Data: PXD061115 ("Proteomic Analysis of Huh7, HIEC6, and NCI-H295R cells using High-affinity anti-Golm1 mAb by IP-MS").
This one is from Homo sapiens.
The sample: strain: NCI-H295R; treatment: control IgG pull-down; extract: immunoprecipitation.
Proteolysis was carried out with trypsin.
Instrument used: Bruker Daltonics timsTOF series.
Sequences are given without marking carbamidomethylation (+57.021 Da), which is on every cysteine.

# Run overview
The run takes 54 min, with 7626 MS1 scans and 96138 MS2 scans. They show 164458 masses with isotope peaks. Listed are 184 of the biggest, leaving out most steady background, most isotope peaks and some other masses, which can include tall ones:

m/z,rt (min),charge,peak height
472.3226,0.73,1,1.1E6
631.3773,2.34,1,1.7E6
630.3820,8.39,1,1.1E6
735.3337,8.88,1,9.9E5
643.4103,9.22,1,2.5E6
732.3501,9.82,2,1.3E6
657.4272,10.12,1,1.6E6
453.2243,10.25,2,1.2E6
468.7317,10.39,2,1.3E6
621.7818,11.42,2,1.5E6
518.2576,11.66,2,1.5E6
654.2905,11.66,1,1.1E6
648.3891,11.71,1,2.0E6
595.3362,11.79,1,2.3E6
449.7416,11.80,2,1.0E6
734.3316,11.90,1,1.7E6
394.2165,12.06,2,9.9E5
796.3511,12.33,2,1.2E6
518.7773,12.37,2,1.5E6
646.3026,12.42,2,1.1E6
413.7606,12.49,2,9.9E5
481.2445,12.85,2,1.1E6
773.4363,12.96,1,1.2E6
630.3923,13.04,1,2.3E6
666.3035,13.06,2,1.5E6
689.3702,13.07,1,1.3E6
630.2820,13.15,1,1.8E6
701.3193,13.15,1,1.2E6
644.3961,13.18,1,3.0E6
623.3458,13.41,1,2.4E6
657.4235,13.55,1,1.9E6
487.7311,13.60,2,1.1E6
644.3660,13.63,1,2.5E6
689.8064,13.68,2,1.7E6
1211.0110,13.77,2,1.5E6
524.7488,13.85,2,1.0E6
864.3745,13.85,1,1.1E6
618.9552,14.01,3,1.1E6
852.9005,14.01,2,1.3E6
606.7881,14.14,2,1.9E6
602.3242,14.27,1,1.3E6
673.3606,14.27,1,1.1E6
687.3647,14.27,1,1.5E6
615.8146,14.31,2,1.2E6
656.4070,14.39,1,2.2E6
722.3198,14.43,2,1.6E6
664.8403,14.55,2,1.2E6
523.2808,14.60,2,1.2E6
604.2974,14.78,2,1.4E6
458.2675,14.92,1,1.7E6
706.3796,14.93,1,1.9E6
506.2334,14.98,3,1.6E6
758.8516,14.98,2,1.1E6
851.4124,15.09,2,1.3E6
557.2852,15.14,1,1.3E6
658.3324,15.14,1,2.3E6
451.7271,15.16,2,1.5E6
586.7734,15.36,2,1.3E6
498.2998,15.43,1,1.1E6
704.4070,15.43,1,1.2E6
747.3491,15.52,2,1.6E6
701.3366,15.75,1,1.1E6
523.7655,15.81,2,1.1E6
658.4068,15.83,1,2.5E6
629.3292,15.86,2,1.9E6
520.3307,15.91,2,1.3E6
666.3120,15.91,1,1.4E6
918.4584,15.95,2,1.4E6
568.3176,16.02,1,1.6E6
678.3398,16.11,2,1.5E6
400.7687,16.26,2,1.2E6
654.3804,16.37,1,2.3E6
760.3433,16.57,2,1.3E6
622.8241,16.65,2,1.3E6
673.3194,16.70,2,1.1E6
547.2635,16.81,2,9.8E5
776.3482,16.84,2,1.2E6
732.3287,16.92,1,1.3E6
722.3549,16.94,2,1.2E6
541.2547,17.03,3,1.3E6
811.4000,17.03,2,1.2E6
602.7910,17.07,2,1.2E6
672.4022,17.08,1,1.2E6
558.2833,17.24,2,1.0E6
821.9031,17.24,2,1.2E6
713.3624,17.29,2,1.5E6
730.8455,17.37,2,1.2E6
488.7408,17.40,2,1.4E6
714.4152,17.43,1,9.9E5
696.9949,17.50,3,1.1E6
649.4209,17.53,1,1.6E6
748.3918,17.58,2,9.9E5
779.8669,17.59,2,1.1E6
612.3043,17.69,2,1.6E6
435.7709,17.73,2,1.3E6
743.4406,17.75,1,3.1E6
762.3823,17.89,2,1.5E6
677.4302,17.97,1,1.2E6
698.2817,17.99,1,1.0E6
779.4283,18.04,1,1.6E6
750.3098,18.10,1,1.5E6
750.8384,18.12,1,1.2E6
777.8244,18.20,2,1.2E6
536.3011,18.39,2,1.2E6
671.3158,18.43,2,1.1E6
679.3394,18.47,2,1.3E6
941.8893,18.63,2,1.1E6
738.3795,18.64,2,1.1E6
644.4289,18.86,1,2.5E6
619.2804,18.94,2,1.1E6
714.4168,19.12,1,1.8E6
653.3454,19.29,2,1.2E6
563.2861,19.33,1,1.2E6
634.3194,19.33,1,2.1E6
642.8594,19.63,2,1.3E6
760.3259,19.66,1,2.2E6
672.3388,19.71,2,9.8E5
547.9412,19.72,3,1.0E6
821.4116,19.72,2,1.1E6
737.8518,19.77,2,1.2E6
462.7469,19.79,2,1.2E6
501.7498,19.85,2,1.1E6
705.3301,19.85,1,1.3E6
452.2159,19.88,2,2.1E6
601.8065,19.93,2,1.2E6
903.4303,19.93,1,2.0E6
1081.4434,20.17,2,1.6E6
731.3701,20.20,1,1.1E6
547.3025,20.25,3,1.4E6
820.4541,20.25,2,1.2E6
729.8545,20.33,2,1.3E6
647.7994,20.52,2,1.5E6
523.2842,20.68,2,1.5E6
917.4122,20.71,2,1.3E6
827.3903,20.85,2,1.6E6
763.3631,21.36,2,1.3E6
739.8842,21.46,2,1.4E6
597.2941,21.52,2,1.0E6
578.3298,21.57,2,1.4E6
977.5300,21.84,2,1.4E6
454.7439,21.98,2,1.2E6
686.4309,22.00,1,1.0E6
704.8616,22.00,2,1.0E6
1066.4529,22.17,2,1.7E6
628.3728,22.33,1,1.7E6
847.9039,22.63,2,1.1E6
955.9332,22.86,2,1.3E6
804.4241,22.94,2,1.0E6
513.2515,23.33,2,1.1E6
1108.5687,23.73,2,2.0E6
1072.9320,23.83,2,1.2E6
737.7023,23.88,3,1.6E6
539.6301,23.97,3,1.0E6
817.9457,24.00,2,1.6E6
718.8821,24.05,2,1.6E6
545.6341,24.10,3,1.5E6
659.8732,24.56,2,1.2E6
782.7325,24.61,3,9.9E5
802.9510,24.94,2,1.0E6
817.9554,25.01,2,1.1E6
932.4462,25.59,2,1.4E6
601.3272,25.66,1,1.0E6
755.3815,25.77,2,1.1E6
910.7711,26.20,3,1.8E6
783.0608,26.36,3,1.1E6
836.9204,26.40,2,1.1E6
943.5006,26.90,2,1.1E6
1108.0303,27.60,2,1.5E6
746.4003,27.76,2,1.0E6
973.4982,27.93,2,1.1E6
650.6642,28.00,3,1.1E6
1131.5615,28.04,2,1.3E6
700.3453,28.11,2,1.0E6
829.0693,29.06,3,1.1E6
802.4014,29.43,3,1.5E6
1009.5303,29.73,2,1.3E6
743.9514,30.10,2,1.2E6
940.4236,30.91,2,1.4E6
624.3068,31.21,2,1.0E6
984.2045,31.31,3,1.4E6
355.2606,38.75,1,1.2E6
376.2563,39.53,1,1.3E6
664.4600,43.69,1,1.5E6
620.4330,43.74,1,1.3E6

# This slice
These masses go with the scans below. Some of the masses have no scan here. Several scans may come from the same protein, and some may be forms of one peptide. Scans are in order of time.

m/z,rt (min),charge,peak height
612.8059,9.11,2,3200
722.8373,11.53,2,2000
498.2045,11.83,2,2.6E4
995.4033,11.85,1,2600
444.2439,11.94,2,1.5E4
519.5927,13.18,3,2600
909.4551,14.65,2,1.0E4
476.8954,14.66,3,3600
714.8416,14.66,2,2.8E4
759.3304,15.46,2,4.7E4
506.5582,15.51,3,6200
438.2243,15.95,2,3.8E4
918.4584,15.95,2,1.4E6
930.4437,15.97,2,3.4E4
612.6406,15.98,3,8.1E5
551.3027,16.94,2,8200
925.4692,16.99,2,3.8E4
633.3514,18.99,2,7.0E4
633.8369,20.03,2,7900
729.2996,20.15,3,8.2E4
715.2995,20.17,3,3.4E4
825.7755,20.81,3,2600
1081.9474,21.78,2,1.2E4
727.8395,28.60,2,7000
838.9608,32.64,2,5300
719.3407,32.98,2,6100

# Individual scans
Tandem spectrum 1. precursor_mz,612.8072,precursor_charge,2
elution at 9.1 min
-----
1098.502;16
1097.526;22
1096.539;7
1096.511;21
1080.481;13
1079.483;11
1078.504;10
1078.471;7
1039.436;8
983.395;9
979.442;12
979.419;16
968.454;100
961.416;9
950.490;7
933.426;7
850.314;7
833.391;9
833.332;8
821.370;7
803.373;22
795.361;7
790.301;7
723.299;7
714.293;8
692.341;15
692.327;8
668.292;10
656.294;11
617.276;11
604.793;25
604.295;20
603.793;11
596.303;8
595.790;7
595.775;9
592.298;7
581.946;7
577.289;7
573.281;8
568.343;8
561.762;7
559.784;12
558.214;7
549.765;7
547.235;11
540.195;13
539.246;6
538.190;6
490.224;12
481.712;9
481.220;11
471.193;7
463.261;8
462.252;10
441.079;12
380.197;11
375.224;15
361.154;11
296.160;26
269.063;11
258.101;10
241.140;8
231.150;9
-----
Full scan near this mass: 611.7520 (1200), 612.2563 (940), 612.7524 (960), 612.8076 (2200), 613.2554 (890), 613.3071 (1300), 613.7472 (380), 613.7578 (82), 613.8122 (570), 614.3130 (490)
Marked peaks: 375.224 = y3; 462.252 = y4; 692.341 = y6; 968.454 = y8; 1096.511 = y9; 979.442 = b8; 490.224 = b8 2+; 1078.504 = b9; 573.281 = y5-H2O; 803.373 = y7-H2O; 1079.483 = y9-NH3; 961.416 = b8-H2O; 481.220 = b8-H2O 2+; 481.712 = b8-NH3 2+; 603.793 = p-H2O 2+; 604.295 = p-NH3 2+; 604.793 = p-NH3 2+ M+1; 1080.481 = y9-NH3 M+1
Assignment: KQFETESEVK - 0.99

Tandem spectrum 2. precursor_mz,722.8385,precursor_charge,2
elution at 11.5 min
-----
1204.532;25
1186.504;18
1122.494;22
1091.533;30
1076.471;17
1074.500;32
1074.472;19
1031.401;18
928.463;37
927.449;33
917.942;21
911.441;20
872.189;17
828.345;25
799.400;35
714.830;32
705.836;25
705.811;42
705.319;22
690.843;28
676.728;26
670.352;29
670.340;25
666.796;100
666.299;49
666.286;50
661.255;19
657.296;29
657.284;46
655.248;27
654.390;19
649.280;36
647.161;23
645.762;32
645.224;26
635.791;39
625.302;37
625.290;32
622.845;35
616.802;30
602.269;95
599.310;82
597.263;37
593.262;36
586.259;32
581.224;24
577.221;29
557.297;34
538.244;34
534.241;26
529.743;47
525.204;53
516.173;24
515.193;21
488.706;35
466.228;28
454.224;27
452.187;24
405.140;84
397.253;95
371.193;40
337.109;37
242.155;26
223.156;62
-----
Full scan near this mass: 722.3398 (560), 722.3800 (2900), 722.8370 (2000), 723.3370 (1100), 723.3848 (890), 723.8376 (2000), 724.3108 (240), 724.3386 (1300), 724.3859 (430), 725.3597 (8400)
Marked peaks: 397.253 = y3; 599.310 = y5; 670.352 = y6; 799.400 = y7; 927.449 = y8; 1074.500 = y9; 602.269 = y10 2+; 666.299 = y11 2+; 371.193 = b3; 1186.504 = y10-NH3; 593.262 = y10-H2O 2+; 657.296 = y11-H2O 2+; 828.345 = b7-H2O; 1031.401 = b9-NH3; 690.843 = p-CH4SO 2+
Assignment: IQEM(ox)QEASDHLK - 0.99

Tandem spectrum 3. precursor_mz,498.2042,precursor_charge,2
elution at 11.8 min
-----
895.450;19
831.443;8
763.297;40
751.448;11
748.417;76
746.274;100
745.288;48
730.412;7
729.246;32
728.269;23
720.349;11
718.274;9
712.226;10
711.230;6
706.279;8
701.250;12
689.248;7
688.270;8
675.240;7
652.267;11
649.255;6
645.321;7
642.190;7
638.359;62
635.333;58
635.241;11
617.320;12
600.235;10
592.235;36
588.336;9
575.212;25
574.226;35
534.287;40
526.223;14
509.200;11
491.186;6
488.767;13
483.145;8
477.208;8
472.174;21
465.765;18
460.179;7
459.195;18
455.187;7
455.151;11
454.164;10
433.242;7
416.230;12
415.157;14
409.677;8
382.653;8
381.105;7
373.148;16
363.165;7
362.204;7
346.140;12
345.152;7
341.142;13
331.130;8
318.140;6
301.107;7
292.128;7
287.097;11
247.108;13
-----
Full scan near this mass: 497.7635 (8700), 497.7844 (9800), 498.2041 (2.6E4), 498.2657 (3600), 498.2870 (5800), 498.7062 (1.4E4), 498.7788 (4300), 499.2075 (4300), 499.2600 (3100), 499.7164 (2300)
Marked peaks: 292.128 = b2; 363.165 = b3; 477.208 = b4; 592.235 = b5; 706.279 = b6; 763.297 = b7; 345.152 = b3-H2O; 346.140 = b3-NH3; 459.195 = b4-H2O; 460.179 = b4-NH3; 574.226 = b5-H2O; 575.212 = b5-NH3; 688.270 = b6-H2O; 689.248 = b6-NH3; 745.288 = b7-H2O; 746.274 = b7-NH3; 287.097 = int DNG; 415.157 = int ANDN
Assignment: QYANDNGVD - 0.99

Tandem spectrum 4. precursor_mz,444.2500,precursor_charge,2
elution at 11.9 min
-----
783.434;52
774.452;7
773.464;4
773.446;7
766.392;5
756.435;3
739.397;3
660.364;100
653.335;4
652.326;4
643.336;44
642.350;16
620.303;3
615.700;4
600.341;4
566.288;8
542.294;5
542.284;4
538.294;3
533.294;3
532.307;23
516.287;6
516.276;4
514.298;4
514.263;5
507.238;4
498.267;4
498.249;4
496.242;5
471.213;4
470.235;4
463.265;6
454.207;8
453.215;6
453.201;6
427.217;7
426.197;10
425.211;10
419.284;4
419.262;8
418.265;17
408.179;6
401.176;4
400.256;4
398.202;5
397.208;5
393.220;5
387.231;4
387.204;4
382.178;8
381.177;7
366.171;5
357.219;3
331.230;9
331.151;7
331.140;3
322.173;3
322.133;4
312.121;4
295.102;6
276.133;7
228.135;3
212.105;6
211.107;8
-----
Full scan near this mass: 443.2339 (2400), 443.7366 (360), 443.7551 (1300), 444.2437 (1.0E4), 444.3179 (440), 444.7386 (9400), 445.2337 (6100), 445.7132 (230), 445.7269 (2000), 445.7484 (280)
Marked peaks: 331.230 = y3; 418.265 = y4; 532.307 = y5; 660.364 = y6; 773.446 = y7; 387.231 = y7 2+; 228.135 = b2; 470.235 = b4; 400.256 = y4-H2O; 514.298 = y5-H2O; 642.350 = y6-H2O; 643.336 = y6-NH3; 322.173 = y6-NH3 2+; 756.435 = y7-NH3; 211.107 = b2-NH3; 453.215 = b4-NH3; 653.335 = b6-NH3
Assignment: NLQNSLAK - 0.98

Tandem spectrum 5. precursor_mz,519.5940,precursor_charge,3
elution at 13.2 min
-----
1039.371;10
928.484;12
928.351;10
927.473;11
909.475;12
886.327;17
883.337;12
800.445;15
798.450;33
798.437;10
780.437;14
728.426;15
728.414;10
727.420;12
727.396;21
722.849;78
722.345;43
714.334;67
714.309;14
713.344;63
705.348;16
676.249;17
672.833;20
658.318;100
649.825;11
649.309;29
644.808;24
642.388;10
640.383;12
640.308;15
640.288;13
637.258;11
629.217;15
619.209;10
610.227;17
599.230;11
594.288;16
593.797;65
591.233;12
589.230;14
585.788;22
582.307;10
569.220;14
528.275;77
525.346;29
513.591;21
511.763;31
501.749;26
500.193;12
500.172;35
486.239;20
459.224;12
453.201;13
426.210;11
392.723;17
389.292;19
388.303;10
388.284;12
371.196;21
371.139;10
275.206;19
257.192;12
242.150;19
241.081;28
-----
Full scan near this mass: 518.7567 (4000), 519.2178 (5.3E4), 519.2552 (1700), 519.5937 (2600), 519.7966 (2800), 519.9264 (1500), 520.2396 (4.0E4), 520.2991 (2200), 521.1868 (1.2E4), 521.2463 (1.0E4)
Against scan 2, this peptide measures about 112.10 Da heavier. Recurring here: that scan's b3. Shifted by that mass, divided by the ion's charge: that scan's y10 2+ to 658.318 (y11 2+ here), y11 2+ to 722.345 (y12 2+ here).
Marked peaks: 275.206 = y2; 388.284 = y3; 525.346 = y4; 640.383 = y5; 727.420 = y6; 798.450 = y7; 927.473 = y8; 528.275 = y9 2+; 593.797 = y10 2+; 658.318 = y11 2+; 722.345 = y12 2+; 242.150 = b2; 371.196 = b3; 780.437 = y7-H2O; 909.475 = y8-H2O; 649.309 = y11-H2O 2+; 713.344 = y12-H2O 2+; 513.591 = p-H2O 3+; 928.484 = y8 M+1
Assignment: IQEMQEASDHLKK - 0.99

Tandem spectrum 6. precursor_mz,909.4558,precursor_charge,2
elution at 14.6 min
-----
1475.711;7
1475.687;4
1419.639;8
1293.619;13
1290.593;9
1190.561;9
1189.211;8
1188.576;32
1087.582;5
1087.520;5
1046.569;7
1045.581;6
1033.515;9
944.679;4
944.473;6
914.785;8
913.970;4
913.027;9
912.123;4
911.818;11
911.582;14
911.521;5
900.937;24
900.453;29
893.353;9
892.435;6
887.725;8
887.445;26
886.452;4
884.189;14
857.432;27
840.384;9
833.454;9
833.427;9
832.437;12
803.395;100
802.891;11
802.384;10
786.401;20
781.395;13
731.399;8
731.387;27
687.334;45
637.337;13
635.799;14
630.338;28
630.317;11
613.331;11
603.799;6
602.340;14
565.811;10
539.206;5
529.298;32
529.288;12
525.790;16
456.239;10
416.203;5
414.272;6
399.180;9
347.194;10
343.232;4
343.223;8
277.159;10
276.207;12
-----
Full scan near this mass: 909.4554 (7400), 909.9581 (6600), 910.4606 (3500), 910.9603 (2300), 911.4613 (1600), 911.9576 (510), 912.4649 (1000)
Marked peaks: 347.194 = y3; 687.334 = y7; 786.401 = y8; 857.432 = y9; 1087.520 = y11; 1188.576 = y12; 1475.687 = y15; 802.384 = y16 2+; 343.232 = b3; 529.298 = b5; 630.338 = b6; 731.399 = b7; 832.437 = b8; 613.331 = b6-NH3; 944.473 = b9-NH3; 900.453 = p-H2O 2+; 900.937 = p-NH3 2+; 802.891 = y16 2+ M+1
Assignment: TLKGETTTEAVD(-h2o)AATAEK - 0.45; or TLKGETTTEAVDAAT(-h2o)AEK - 0.40
Localization is not certain.

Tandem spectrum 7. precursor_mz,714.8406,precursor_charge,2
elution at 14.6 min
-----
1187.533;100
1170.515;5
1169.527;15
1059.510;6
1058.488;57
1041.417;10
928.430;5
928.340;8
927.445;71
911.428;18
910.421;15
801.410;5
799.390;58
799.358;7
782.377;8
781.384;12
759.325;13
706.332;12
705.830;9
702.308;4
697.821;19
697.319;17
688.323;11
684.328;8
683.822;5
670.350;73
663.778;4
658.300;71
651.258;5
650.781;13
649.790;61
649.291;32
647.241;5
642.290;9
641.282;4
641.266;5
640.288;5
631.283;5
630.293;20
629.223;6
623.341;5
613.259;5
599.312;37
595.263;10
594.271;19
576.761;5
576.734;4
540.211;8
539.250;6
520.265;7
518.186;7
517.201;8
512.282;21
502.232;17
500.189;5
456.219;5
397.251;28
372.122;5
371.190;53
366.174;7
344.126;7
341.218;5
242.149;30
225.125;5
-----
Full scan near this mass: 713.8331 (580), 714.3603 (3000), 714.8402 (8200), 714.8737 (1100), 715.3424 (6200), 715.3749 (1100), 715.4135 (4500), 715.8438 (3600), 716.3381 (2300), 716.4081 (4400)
Compared with scan 2, this peptide measures about 16.00 Da lighter. Recurring here: scan 2's b3, y3, y5, y6, y7 and y8. Moved by the same mass, divided by the ion's charge: that scan's y9 to 1058.488, y10 2+ to 594.271, y11 2+ to 658.300.
Marked peaks: 397.251 = y3; 512.282 = y4; 599.312 = y5; 670.350 = y6; 799.390 = y7; 927.445 = y8; 1058.488 = y9; 1187.533 = y10; 594.271 = y10 2+; 658.300 = y11 2+; 242.149 = b2; 371.190 = b3; 502.232 = b4; 630.293 = b5; 759.325 = b6; 781.384 = y7-H2O; 782.377 = y7-NH3; 910.421 = y8-NH3; 1169.527 = y10-H2O; 1170.515 = y10-NH3; 649.291 = y11-H2O 2+; 649.790 = y11-NH3 2+; 225.125 = b2-NH3; 613.259 = b5-NH3; 576.734 = b10-NH3 2+; 705.830 = p-H2O 2+; 706.332 = p-NH3 2+; 366.174 = int DHL; 518.186 = int EMQE
Assignment: IQEMQEASDHLK - 0.99

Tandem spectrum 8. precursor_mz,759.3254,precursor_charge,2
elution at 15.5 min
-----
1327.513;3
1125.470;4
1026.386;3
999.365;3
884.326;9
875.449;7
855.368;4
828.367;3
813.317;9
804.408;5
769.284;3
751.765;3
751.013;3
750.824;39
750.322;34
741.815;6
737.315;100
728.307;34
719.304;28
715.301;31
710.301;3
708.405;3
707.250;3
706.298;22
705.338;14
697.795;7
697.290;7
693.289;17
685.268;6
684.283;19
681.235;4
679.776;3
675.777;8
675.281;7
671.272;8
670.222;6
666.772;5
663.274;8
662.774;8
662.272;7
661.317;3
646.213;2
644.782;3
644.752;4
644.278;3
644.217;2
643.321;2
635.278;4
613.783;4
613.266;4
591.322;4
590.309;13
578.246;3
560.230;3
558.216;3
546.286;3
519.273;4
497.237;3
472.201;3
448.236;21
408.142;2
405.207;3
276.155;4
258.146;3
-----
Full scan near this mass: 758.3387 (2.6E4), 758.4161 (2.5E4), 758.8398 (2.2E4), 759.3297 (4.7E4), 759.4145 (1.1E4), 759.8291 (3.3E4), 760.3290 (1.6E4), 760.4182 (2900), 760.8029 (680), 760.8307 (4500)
Marked peaks: 276.155 = y2; 448.236 = y4; 519.273 = y5; 590.309 = y6; 705.338 = y7; 804.408 = y8; 875.449 = y9; 813.317 = b8; 999.365 = b10; 258.146 = y2-H2O; 750.322 = p-H2O 2+; 750.824 = p-NH3 2+
Assignment: GETTTEAVDAATAEK and an aluminium ion in place of three protons (+23.958 Da), position not fixed by the fragments - 0.90

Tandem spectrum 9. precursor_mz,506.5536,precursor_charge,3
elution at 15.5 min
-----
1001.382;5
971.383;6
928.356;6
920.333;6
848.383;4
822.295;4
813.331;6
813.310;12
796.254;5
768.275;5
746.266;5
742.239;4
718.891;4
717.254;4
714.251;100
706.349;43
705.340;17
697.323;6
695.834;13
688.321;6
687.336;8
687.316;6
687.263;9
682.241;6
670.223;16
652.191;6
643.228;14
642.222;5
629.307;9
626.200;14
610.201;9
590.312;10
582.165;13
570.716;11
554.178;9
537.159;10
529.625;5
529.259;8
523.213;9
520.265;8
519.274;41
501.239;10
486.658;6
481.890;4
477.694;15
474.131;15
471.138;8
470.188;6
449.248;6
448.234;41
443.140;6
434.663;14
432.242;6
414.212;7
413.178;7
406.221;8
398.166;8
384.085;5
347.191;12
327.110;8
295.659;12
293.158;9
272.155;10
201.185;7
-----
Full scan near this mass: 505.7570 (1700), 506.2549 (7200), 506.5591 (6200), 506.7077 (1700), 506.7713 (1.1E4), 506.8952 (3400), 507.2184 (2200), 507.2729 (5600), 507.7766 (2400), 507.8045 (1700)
The same neutral mass as scan 8, in a different charge state and at about the same time. Recurring here: scan 8's b8, y4, y5, y6 and y7.
Marked peaks: 347.191 = y3; 448.234 = y4; 519.274 = y5; 590.312 = y6; 295.659 = y6 2+; 705.340 = y7; 643.228 = b6; 714.251 = b7; 813.331 = b8; 928.356 = b9; 687.336 = y7-H2O; 688.321 = y7-NH3
Assignment: GETTTEAVDAATAEK and an aluminium ion in place of three protons (+23.958 Da), position not fixed by the fragments - 0.90

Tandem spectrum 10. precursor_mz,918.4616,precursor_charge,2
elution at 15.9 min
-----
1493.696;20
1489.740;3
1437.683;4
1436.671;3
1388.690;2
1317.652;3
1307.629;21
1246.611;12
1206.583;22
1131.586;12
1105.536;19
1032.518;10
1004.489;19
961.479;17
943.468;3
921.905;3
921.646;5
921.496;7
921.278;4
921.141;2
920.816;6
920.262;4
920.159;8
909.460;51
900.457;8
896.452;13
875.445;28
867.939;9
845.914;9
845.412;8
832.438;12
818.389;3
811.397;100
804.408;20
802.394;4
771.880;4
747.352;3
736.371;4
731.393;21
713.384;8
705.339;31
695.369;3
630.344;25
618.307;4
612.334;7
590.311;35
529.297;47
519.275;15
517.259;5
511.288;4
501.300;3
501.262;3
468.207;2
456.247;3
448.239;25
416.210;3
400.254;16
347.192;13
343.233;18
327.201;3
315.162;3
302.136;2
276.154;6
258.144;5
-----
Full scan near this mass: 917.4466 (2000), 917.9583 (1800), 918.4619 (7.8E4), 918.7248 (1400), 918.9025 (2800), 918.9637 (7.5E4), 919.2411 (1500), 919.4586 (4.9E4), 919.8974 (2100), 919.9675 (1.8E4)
Compared with scan 9, this peptide measures about 318.27 Da heavier. Shared peaks include that scan's y3, y4, y5, y6 and y7. Moved by the same mass: that scan's b6 to 961.479 (b9 here), b7 to 1032.518 (b10 here), b8 to 1131.586 (b11 here), b9 to 1246.611 (b12 here).
Marked peaks: 276.154 = y2; 347.192 = y3; 448.239 = y4; 519.275 = y5; 590.311 = y6; 705.339 = y7; 804.408 = y8; 875.445 = y9; 1004.489 = y10; 1105.536 = y11; 1206.583 = y12; 1307.629 = y13; 1436.671 = y14; 1493.696 = y15; 747.352 = y15 2+; 811.397 = y16 2+; 867.939 = y17 2+; 343.233 = b3; 400.254 = b4; 529.297 = b5; 630.344 = b6; 731.393 = b7; 832.438 = b8; 961.479 = b9; 1032.518 = b10; 1131.586 = b11; 1246.611 = b12; 1317.652 = b13; 1388.690 = b14; 1489.740 = b15; 845.412 = b17 2+; 258.144 = y2-H2O; 501.262 = y5-H2O; 802.394 = y16-H2O 2+; 511.288 = b5-H2O; 612.334 = b6-H2O; 713.384 = b7-H2O; 943.468 = b9-H2O; 736.371 = b15-H2O 2+; 771.880 = b16-H2O 2+; 501.300 = a5; 909.460 = p-H2O 2+; 302.136 = int TEA; 416.210 = int KGET; 845.914 = b17 2+ M+1; 1437.683 = y14 M+1
Assignment: TLKGETTTEAVDAATAEK - 0.99

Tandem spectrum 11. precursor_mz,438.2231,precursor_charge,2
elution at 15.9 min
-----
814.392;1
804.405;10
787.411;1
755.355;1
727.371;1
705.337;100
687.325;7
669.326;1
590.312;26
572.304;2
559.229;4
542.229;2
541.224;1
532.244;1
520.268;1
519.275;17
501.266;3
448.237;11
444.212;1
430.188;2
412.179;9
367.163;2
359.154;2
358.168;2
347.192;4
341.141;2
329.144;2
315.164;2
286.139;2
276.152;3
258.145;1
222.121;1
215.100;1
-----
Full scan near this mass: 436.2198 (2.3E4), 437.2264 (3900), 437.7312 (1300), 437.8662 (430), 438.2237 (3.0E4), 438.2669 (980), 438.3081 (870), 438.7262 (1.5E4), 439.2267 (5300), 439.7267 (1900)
Compared with scan 10, the neutral mass is about 960.48 Da lighter. The two peak together, so the shorter may have broken off the longer in the ion source. Shared peaks include that scan's y2, y3, y4, y5, y6, y7 and y8. Moved by the same mass: scan 10's b12 to 286.139 (b3 here).
Marked peaks: 276.152 = y2; 347.192 = y3; 448.237 = y4; 519.275 = y5; 590.312 = y6; 705.337 = y7; 804.405 = y8; 286.139 = b3; 501.266 = y5-H2O; 572.304 = y6-H2O; 687.325 = y7-H2O; 258.145 = a3; 215.100 = int VD; 315.164 = int AATA; 359.154 = int DAAT
Assignment: AVDAATAEK - 0.99

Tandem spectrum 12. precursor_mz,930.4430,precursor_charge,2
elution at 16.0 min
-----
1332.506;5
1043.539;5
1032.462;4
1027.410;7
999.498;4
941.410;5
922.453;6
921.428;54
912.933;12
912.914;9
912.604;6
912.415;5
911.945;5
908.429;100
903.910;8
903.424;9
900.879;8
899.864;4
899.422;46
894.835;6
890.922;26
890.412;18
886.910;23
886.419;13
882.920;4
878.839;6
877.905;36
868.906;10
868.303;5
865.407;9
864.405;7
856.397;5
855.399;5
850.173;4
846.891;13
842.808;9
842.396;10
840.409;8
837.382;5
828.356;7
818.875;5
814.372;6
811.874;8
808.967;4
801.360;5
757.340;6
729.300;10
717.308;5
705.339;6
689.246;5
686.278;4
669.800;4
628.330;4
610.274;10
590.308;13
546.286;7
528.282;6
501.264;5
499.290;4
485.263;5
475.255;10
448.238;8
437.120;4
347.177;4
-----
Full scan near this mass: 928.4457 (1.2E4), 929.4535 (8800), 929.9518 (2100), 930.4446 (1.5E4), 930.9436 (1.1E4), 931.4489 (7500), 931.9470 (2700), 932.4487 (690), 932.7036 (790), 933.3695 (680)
Marked peaks: 448.238 = y4; 590.308 = y6; 729.300 = y7; 828.356 = y8; 899.422 = y9; 757.340 = b15 2+; 501.264 = y5-H2O; 814.372 = y16-H2O 2+; 921.428 = p-H2O 2+
Assignment: TLKGETTTEAVDAATAEK with an aluminium ion in place of three protons (+23.958 Da); the site is not settled - 0.40

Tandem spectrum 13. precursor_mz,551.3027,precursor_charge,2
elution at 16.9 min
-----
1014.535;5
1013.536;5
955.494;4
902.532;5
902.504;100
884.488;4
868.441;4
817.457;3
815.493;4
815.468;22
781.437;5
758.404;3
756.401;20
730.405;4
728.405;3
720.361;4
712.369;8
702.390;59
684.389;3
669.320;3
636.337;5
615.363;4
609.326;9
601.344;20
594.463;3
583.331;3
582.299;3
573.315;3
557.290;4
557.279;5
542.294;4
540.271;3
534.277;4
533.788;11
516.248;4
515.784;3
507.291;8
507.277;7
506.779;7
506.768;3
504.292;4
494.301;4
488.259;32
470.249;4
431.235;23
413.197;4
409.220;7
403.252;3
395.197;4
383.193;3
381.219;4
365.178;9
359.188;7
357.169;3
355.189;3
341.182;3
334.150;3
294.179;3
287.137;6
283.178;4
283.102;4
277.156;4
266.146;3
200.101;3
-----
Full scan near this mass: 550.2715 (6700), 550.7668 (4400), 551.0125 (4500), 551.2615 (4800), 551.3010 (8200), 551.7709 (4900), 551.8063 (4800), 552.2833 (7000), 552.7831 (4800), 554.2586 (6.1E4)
Marked peaks: 294.179 = y2; 431.235 = y3; 488.259 = y4; 601.344 = y5; 702.390 = y6; 815.468 = y7; 902.504 = y8; 515.784 = y9 2+; 200.101 = b2; 287.137 = b3; 955.494 = b9; 277.156 = y2-NH3; 470.249 = y4-H2O; 884.488 = y8-H2O; 1013.536 = y9-NH3; 506.779 = y9-H2O 2+; 507.277 = y9-NH3 2+; 383.193 = b4-NH3; 542.294 = p-H2O 2+; 409.220 = int TLGH; 1014.535 = y9-NH3 M+1
Assignment: AQSLTLGHFK - 0.99

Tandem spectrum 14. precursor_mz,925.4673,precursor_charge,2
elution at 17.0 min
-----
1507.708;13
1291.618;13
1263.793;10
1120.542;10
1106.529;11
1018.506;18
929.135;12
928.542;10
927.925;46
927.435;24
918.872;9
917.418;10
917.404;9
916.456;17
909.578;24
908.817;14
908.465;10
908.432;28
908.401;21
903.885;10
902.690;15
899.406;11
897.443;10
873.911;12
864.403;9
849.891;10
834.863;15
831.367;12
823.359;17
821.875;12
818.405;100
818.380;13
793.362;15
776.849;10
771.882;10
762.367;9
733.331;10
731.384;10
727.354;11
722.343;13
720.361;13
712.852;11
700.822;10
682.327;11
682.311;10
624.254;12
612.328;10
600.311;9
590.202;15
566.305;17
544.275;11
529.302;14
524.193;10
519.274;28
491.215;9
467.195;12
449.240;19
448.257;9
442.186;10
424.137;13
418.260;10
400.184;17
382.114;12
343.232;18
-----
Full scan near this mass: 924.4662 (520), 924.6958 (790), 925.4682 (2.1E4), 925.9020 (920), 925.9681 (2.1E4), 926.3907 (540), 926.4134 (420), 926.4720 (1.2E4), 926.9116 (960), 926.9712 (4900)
Marked peaks: 519.274 = y5; 1018.506 = y10; 1507.708 = y15; 818.405 = y16 2+; 343.232 = b3; 529.302 = b5; 731.384 = b7; 566.305 = b11 2+; 612.328 = b6-H2O; 916.456 = p-H2O 2+
Assignment: TLKGETTTEAVD(me)AATAEK - 0.15; or TLKGETTTE(me)AVDAATAEK - 0.15
Localization is not certain.

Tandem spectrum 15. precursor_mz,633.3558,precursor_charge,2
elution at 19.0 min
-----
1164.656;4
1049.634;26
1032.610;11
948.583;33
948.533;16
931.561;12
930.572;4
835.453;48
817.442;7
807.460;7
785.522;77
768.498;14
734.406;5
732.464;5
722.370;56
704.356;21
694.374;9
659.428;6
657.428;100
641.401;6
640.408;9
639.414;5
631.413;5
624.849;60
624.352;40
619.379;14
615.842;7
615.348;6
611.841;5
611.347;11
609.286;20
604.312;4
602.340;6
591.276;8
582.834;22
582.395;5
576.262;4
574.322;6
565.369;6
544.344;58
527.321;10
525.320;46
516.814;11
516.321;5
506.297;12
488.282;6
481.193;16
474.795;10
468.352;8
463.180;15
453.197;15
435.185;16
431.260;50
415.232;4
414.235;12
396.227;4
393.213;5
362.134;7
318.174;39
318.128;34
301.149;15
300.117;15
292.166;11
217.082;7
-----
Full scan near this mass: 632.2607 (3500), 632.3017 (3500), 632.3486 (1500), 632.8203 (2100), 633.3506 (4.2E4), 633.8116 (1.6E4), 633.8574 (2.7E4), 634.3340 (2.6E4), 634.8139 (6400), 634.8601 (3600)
Marked peaks: 318.174 = y3; 431.260 = y4; 544.344 = y5; 657.428 = y6; 785.522 = y7; 948.583 = y8; 474.795 = y8 2+; 1049.634 = y9; 525.320 = y9 2+; 1164.656 = y10; 582.834 = y10 2+; 217.082 = b2; 318.128 = b3; 481.193 = b4; 609.286 = b5; 722.370 = b6; 835.453 = b7; 948.533 = b8; 301.149 = y3-NH3; 414.235 = y4-NH3; 527.321 = y5-NH3; 640.408 = y6-NH3; 768.498 = y7-NH3; 931.561 = y8-NH3; 1032.610 = y9-NH3; 516.321 = y9-H2O 2+; 574.322 = y10-NH3 2+; 300.117 = b3-H2O; 463.180 = b4-H2O; 591.276 = b5-H2O; 704.356 = b6-H2O; 817.442 = b7-H2O; 453.197 = a4; 694.374 = a6; 807.460 = a7; 624.352 = p-H2O 2+; 624.849 = p-NH3 2+; 292.166 = int YK; 393.213 = int TYK; 468.352 = int KLIL; 506.297 = int TYKL
Assignment: TDTYKLILNGK - 0.99

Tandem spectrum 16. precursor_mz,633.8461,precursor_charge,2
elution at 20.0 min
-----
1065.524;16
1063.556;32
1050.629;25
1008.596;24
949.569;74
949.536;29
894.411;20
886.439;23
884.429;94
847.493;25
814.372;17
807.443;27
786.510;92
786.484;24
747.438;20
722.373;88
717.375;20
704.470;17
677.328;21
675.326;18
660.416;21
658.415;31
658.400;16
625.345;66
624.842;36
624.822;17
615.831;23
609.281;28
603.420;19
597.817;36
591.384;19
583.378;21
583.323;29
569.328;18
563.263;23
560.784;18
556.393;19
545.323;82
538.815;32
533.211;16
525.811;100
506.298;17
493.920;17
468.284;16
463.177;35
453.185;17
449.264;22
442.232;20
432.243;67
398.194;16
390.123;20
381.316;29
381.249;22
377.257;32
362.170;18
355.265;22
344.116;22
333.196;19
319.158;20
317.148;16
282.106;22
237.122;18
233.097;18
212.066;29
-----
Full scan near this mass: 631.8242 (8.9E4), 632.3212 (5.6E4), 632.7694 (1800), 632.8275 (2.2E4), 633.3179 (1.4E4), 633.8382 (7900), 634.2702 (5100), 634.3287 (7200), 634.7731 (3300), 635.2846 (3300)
Against scan 15, this peptide measures about 0.98 Da heavier. Shared peaks include scan 15's b5 and b6. Shifted by that mass: scan 15's y3 to 319.158, y4 to 432.243, y5 to 545.323, y6 to 658.415, y7 to 786.510.
Marked peaks: 319.158 = y3; 432.243 = y4; 545.323 = y5; 658.415 = y6; 786.510 = y7; 949.569 = y8; 1050.629 = y9; 525.811 = y9 2+; 583.323 = y10 2+; 609.281 = b5; 722.373 = b6; 1063.556 = b9; 560.784 = b10 2+; 463.177 = b4-H2O; 624.842 = p-H2O 2+; 625.345 = p-NH3 2+; 506.298 = int TYKL
Assignment: TDTYKLILN(deam)GK - 0.95

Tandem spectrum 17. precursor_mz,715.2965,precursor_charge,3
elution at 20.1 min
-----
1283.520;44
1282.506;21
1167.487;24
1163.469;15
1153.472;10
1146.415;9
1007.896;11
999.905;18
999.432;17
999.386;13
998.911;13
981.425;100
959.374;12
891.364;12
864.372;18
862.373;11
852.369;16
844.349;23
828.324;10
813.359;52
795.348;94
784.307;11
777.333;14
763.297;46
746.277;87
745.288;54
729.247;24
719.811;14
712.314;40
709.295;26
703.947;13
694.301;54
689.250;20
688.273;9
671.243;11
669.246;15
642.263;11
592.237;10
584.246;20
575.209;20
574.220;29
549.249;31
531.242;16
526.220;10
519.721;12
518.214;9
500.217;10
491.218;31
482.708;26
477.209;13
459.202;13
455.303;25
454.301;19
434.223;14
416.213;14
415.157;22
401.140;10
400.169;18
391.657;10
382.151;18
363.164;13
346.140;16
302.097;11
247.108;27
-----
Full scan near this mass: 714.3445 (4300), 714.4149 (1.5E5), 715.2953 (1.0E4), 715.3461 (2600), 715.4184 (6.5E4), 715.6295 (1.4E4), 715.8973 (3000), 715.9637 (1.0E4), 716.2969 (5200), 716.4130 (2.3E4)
Marked peaks: none made
Assignment: unassigned

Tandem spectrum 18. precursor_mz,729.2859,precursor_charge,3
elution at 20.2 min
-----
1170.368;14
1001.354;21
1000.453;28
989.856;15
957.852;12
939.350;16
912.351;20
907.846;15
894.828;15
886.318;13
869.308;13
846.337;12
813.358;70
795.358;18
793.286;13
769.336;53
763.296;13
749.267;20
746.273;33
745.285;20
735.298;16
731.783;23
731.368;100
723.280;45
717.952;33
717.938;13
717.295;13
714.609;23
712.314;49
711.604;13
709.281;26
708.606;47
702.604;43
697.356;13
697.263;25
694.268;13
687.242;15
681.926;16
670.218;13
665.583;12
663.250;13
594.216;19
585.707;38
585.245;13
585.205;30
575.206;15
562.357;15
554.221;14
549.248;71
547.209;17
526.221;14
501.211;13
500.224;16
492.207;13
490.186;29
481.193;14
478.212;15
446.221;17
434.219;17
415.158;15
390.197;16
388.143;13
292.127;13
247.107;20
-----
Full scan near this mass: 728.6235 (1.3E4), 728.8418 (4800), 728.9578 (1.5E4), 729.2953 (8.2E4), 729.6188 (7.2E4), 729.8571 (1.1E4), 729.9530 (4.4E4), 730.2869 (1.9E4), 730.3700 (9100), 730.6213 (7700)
Marked peaks: 434.219 = y4; 549.248 = y5; 712.314 = y6; 813.358 = y7; 500.224 = y8 2+; 912.351 = y16 2+; 292.127 = b2; 763.296 = b7; 1001.354 = b9; 795.358 = y7-H2O; 731.783 = y13-H2O 2+; 846.337 = y15-H2O 2+; 939.350 = y17-NH3 2+; 575.206 = b5-NH3; 745.285 = b7-H2O; 746.273 = b7-NH3; 1170.368 = b11-NH3; 735.298 = a7; 723.280 = p-H2O 3+; 415.158 = int ANDN
Assignment: QYANDNGVDGEWTYDDATK plus an aluminium ion in place of three protons (+23.958 Da), site not determined - 0.90

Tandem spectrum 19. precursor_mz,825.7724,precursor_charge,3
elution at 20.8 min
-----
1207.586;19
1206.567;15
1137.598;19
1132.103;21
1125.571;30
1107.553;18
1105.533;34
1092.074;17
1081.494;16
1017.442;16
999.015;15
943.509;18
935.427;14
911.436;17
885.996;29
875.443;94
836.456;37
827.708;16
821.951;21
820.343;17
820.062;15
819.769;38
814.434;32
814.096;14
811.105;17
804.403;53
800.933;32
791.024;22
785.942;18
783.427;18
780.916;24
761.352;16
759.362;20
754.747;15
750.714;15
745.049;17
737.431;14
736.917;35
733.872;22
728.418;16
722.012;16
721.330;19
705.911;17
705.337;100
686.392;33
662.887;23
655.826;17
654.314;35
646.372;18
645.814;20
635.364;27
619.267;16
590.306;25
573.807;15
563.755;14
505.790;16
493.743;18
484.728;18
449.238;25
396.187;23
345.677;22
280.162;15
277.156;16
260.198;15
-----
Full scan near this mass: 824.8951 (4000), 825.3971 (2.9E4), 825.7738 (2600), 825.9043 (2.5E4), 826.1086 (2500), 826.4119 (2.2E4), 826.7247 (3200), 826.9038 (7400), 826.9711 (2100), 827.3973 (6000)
Compared with scan 10, this peptide measures about 639.39 Da heavier. Recurring here: scan 10's y6, y7, y8, y9, y11 and y12.
Marked peaks: 590.306 = y6; 705.337 = y7; 804.403 = y8; 875.443 = y9; 1105.533 = y11; 1206.567 = y12; 654.314 = y13 2+; 635.364 = b12 2+; 800.933 = b15 2+; 836.456 = b16 2+; 885.996 = b17 2+; 943.509 = b18 2+; 493.743 = y10-H2O 2+; 645.814 = y13-NH3 2+; 1092.074 = b22-NH3 2+; 819.769 = p-H2O 3+
Assignment: LILN(deam)GKTLKGETTTEAVDAATAEK - 0.75

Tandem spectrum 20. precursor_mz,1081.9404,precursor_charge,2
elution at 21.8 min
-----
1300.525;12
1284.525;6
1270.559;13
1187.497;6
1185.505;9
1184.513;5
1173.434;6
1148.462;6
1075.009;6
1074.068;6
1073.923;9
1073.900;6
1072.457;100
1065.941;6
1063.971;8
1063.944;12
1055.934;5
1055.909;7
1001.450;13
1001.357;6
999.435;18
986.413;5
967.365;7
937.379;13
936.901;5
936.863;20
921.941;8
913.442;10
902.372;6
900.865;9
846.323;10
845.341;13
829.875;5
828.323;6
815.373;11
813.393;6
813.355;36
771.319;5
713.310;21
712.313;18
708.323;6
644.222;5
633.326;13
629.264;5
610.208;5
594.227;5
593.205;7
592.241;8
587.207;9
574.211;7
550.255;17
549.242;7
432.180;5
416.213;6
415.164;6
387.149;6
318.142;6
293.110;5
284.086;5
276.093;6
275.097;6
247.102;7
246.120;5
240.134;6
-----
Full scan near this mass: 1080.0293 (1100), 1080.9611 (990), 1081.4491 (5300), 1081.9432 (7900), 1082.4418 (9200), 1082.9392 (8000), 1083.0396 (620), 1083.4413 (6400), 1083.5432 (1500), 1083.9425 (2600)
Marked peaks: 549.242 = y5; 712.313 = y6; 813.355 = y7; 999.435 = y8; 1185.505 = y10; 1300.525 = y11; 293.110 = b2; 593.205 = b5; 416.213 = y4-H2O; 275.097 = b2-H2O; 845.341 = b8-H2O; 846.323 = b8-NH3
Assignment: Q(deam)YANDNGVDGEWTYDDATK - 0.45; or QYANDN(deam)GVDGEWTYDDATK - 0.40
Localization is not certain.

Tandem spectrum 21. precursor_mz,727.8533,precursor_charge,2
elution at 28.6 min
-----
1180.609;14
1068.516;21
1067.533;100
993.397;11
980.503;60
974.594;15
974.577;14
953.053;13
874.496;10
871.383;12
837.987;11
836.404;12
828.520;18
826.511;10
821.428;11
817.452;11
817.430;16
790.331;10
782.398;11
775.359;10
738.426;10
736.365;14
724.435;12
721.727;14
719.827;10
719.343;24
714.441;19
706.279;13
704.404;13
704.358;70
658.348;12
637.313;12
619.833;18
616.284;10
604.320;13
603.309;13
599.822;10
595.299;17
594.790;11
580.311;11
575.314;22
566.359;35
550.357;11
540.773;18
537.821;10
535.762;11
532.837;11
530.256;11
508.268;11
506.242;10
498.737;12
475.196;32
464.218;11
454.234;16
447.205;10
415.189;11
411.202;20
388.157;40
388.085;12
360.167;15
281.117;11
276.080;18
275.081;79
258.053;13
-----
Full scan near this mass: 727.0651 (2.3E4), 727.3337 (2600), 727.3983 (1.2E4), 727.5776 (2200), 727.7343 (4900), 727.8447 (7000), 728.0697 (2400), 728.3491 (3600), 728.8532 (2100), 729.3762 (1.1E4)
Marked peaks: 575.314 = y4; 704.358 = y5; 817.452 = y6; 980.503 = y7; 1067.533 = y8; 1180.609 = y9; 275.081 = b2; 388.157 = b3; 475.196 = b4; 258.053 = b2-NH3; 360.167 = a3; 719.343 = p-NH3 2+
Assignment: CNISYLEEWLK - 0.99

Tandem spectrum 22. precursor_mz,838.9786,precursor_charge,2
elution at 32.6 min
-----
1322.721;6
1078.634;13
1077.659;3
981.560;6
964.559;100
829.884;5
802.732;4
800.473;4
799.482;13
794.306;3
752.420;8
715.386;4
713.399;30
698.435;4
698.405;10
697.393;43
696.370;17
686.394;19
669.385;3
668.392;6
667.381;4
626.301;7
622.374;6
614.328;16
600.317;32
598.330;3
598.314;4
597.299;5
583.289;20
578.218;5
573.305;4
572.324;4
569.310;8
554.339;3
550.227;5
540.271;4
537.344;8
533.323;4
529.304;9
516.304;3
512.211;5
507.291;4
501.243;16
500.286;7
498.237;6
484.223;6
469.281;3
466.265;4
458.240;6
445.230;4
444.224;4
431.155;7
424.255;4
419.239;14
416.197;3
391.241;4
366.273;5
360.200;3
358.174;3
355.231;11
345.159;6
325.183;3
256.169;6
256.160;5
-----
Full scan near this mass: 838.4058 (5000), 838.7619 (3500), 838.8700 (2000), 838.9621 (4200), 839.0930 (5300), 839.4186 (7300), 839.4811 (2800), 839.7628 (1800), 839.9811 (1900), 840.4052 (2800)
Marked peaks: 529.304 = y4; 697.393 = y6; 964.559 = y9; 1077.659 = y10; 1322.721 = y12; 256.169 = b3; 355.231 = b4; 469.281 = b5; 600.317 = b6; 713.399 = b7; 752.420 = y14-NH3 2+; 583.289 = b6-NH3; 696.370 = b7-NH3; 572.324 = a6; 345.159 = int VNM; 419.239 = int LPAH; 444.224 = int VVNM; 458.240 = int VNMI
Assignment: GVVVNMIPGLPAHILF - 0.90

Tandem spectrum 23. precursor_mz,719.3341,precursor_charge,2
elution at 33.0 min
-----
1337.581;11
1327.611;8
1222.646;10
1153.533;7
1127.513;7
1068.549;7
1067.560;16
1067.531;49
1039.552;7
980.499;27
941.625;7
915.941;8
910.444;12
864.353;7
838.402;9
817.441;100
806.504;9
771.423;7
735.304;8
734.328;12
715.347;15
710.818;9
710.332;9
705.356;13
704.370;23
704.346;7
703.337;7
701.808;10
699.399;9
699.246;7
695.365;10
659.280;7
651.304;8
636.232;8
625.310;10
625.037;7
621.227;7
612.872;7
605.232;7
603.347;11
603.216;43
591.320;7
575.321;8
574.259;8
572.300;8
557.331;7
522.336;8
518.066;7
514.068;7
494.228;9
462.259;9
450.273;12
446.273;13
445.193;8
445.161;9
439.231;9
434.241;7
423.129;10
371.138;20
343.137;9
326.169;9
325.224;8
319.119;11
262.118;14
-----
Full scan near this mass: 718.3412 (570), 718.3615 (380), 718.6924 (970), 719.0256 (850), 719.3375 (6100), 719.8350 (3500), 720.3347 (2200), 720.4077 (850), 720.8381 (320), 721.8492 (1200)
Compared with scan 21, this peptide measures about 17.04 Da lighter. The peaks in common include scan 21's y4, y5, y6, y7 and y8.
Marked peaks: 446.273 = y3; 575.321 = y4; 704.370 = y5; 817.441 = y6; 980.499 = y7; 1067.531 = y8; 371.138 = b3; 621.227 = b5; 734.328 = b6; 603.216 = b5-H2O; 343.137 = a3; 710.332 = p-H2O 2+; 710.818 = p-NH3 2+
Assignment: CN(-nh3)ISYLEEWLK - 0.75

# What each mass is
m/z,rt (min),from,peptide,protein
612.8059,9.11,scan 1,KQFETESEVK,MYO5C
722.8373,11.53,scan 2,IQEM(ox)QEASDHLK,MYO5C
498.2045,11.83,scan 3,QYANDNGVD,"spg of Streptococcus sp., a contaminant"
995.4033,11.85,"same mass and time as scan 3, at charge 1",QYANDNGVD,"spg of Streptococcus sp., a contaminant"
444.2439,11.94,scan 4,NLQNSLAK,MYO5C
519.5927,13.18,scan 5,IQEMQEASDHLKK,MYO5C
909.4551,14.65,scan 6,TLKGETTTEAVD(-h2o)AATAEK (site uncertain),"spg of Streptococcus sp., a contaminant"
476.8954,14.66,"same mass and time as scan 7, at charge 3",IQEMQEASDHLK,MYO5C
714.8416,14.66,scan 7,IQEMQEASDHLK,MYO5C
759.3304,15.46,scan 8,"GETTTEAVDAATAEK plus an aluminium ion in place of three protons (+23.958 Da), site not determined","spg of Streptococcus sp., a contaminant"
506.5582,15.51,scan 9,GETTTEAVDAATAEK with an aluminium ion in place of three protons (+23.958 Da); the site is not settled,"spg of Streptococcus sp., a contaminant"
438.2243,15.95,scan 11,AVDAATAEK,"spg of Streptococcus sp., a contaminant"
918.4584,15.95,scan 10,TLKGETTTEAVDAATAEK,"spg of Streptococcus sp., a contaminant"
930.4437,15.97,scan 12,TLKGETTTEAVDAATAEK with an aluminium ion in place of three protons (+23.958 Da) (unlocalised) (only a guess),"spg of Streptococcus sp., a contaminant, if the peptide is right"
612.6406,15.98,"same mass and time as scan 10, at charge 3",TLKGETTTEAVDAATAEK,"spg of Streptococcus sp., a contaminant"
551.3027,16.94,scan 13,AQSLTLGHFK,AXIN2
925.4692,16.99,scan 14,TLKGETTTEAVD(me)AATAEK (only a guess),"spg of Streptococcus sp., a contaminant, if the peptide is right"
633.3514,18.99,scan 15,TDTYKLILNGK,"spg of Streptococcus sp., a contaminant"
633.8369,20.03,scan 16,TDTYKLILN(deam)GK,"spg of Streptococcus sp., a contaminant"
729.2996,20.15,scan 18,"QYANDNGVDGEWTYDDATK, carrying an aluminium ion in place of three protons (+23.958 Da) at an undetermined site","spg of Streptococcus sp., a contaminant"
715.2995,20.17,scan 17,not assigned,-
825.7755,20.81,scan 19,LILN(deam)GKTLKGETTTEAVDAATAEK (uncertain),"spg of Streptococcus sp., a contaminant, if the peptide is right"
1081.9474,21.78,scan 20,Q(deam)YANDNGVDGEWTYDDATK (site uncertain),"spg of Streptococcus sp., a contaminant"
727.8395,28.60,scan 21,CNISYLEEWLK,MYO5C
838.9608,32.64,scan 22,GVVVNMIPGLPAHILF,MYO5C
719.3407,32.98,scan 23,CN(-nh3)ISYLEEWLK (uncertain),"MYO5C, if the peptide is right"

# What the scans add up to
- Scans 1, 2, 4, 5, 7, 21 and 22: 6 peptides of Unconventional myosin-Vc (MYO5C, Q9NQX4). These scans cover residues 1282-1303, 1386-1401, 1608-1618 and 1621-1628 of its 1742 residues. Scan 23 may belong here too.
- Scans 3, 6, 8, 9, 10, 11, 15, 16, 18 and 20: 6 peptides of Immunoglobulin G-binding protein G (spg, P06654, Streptococcus sp.), a common contaminant. These scans cover residues 226-254 and 258-276 of its 448 residues. Scans 12, 14 and 19 may belong here too.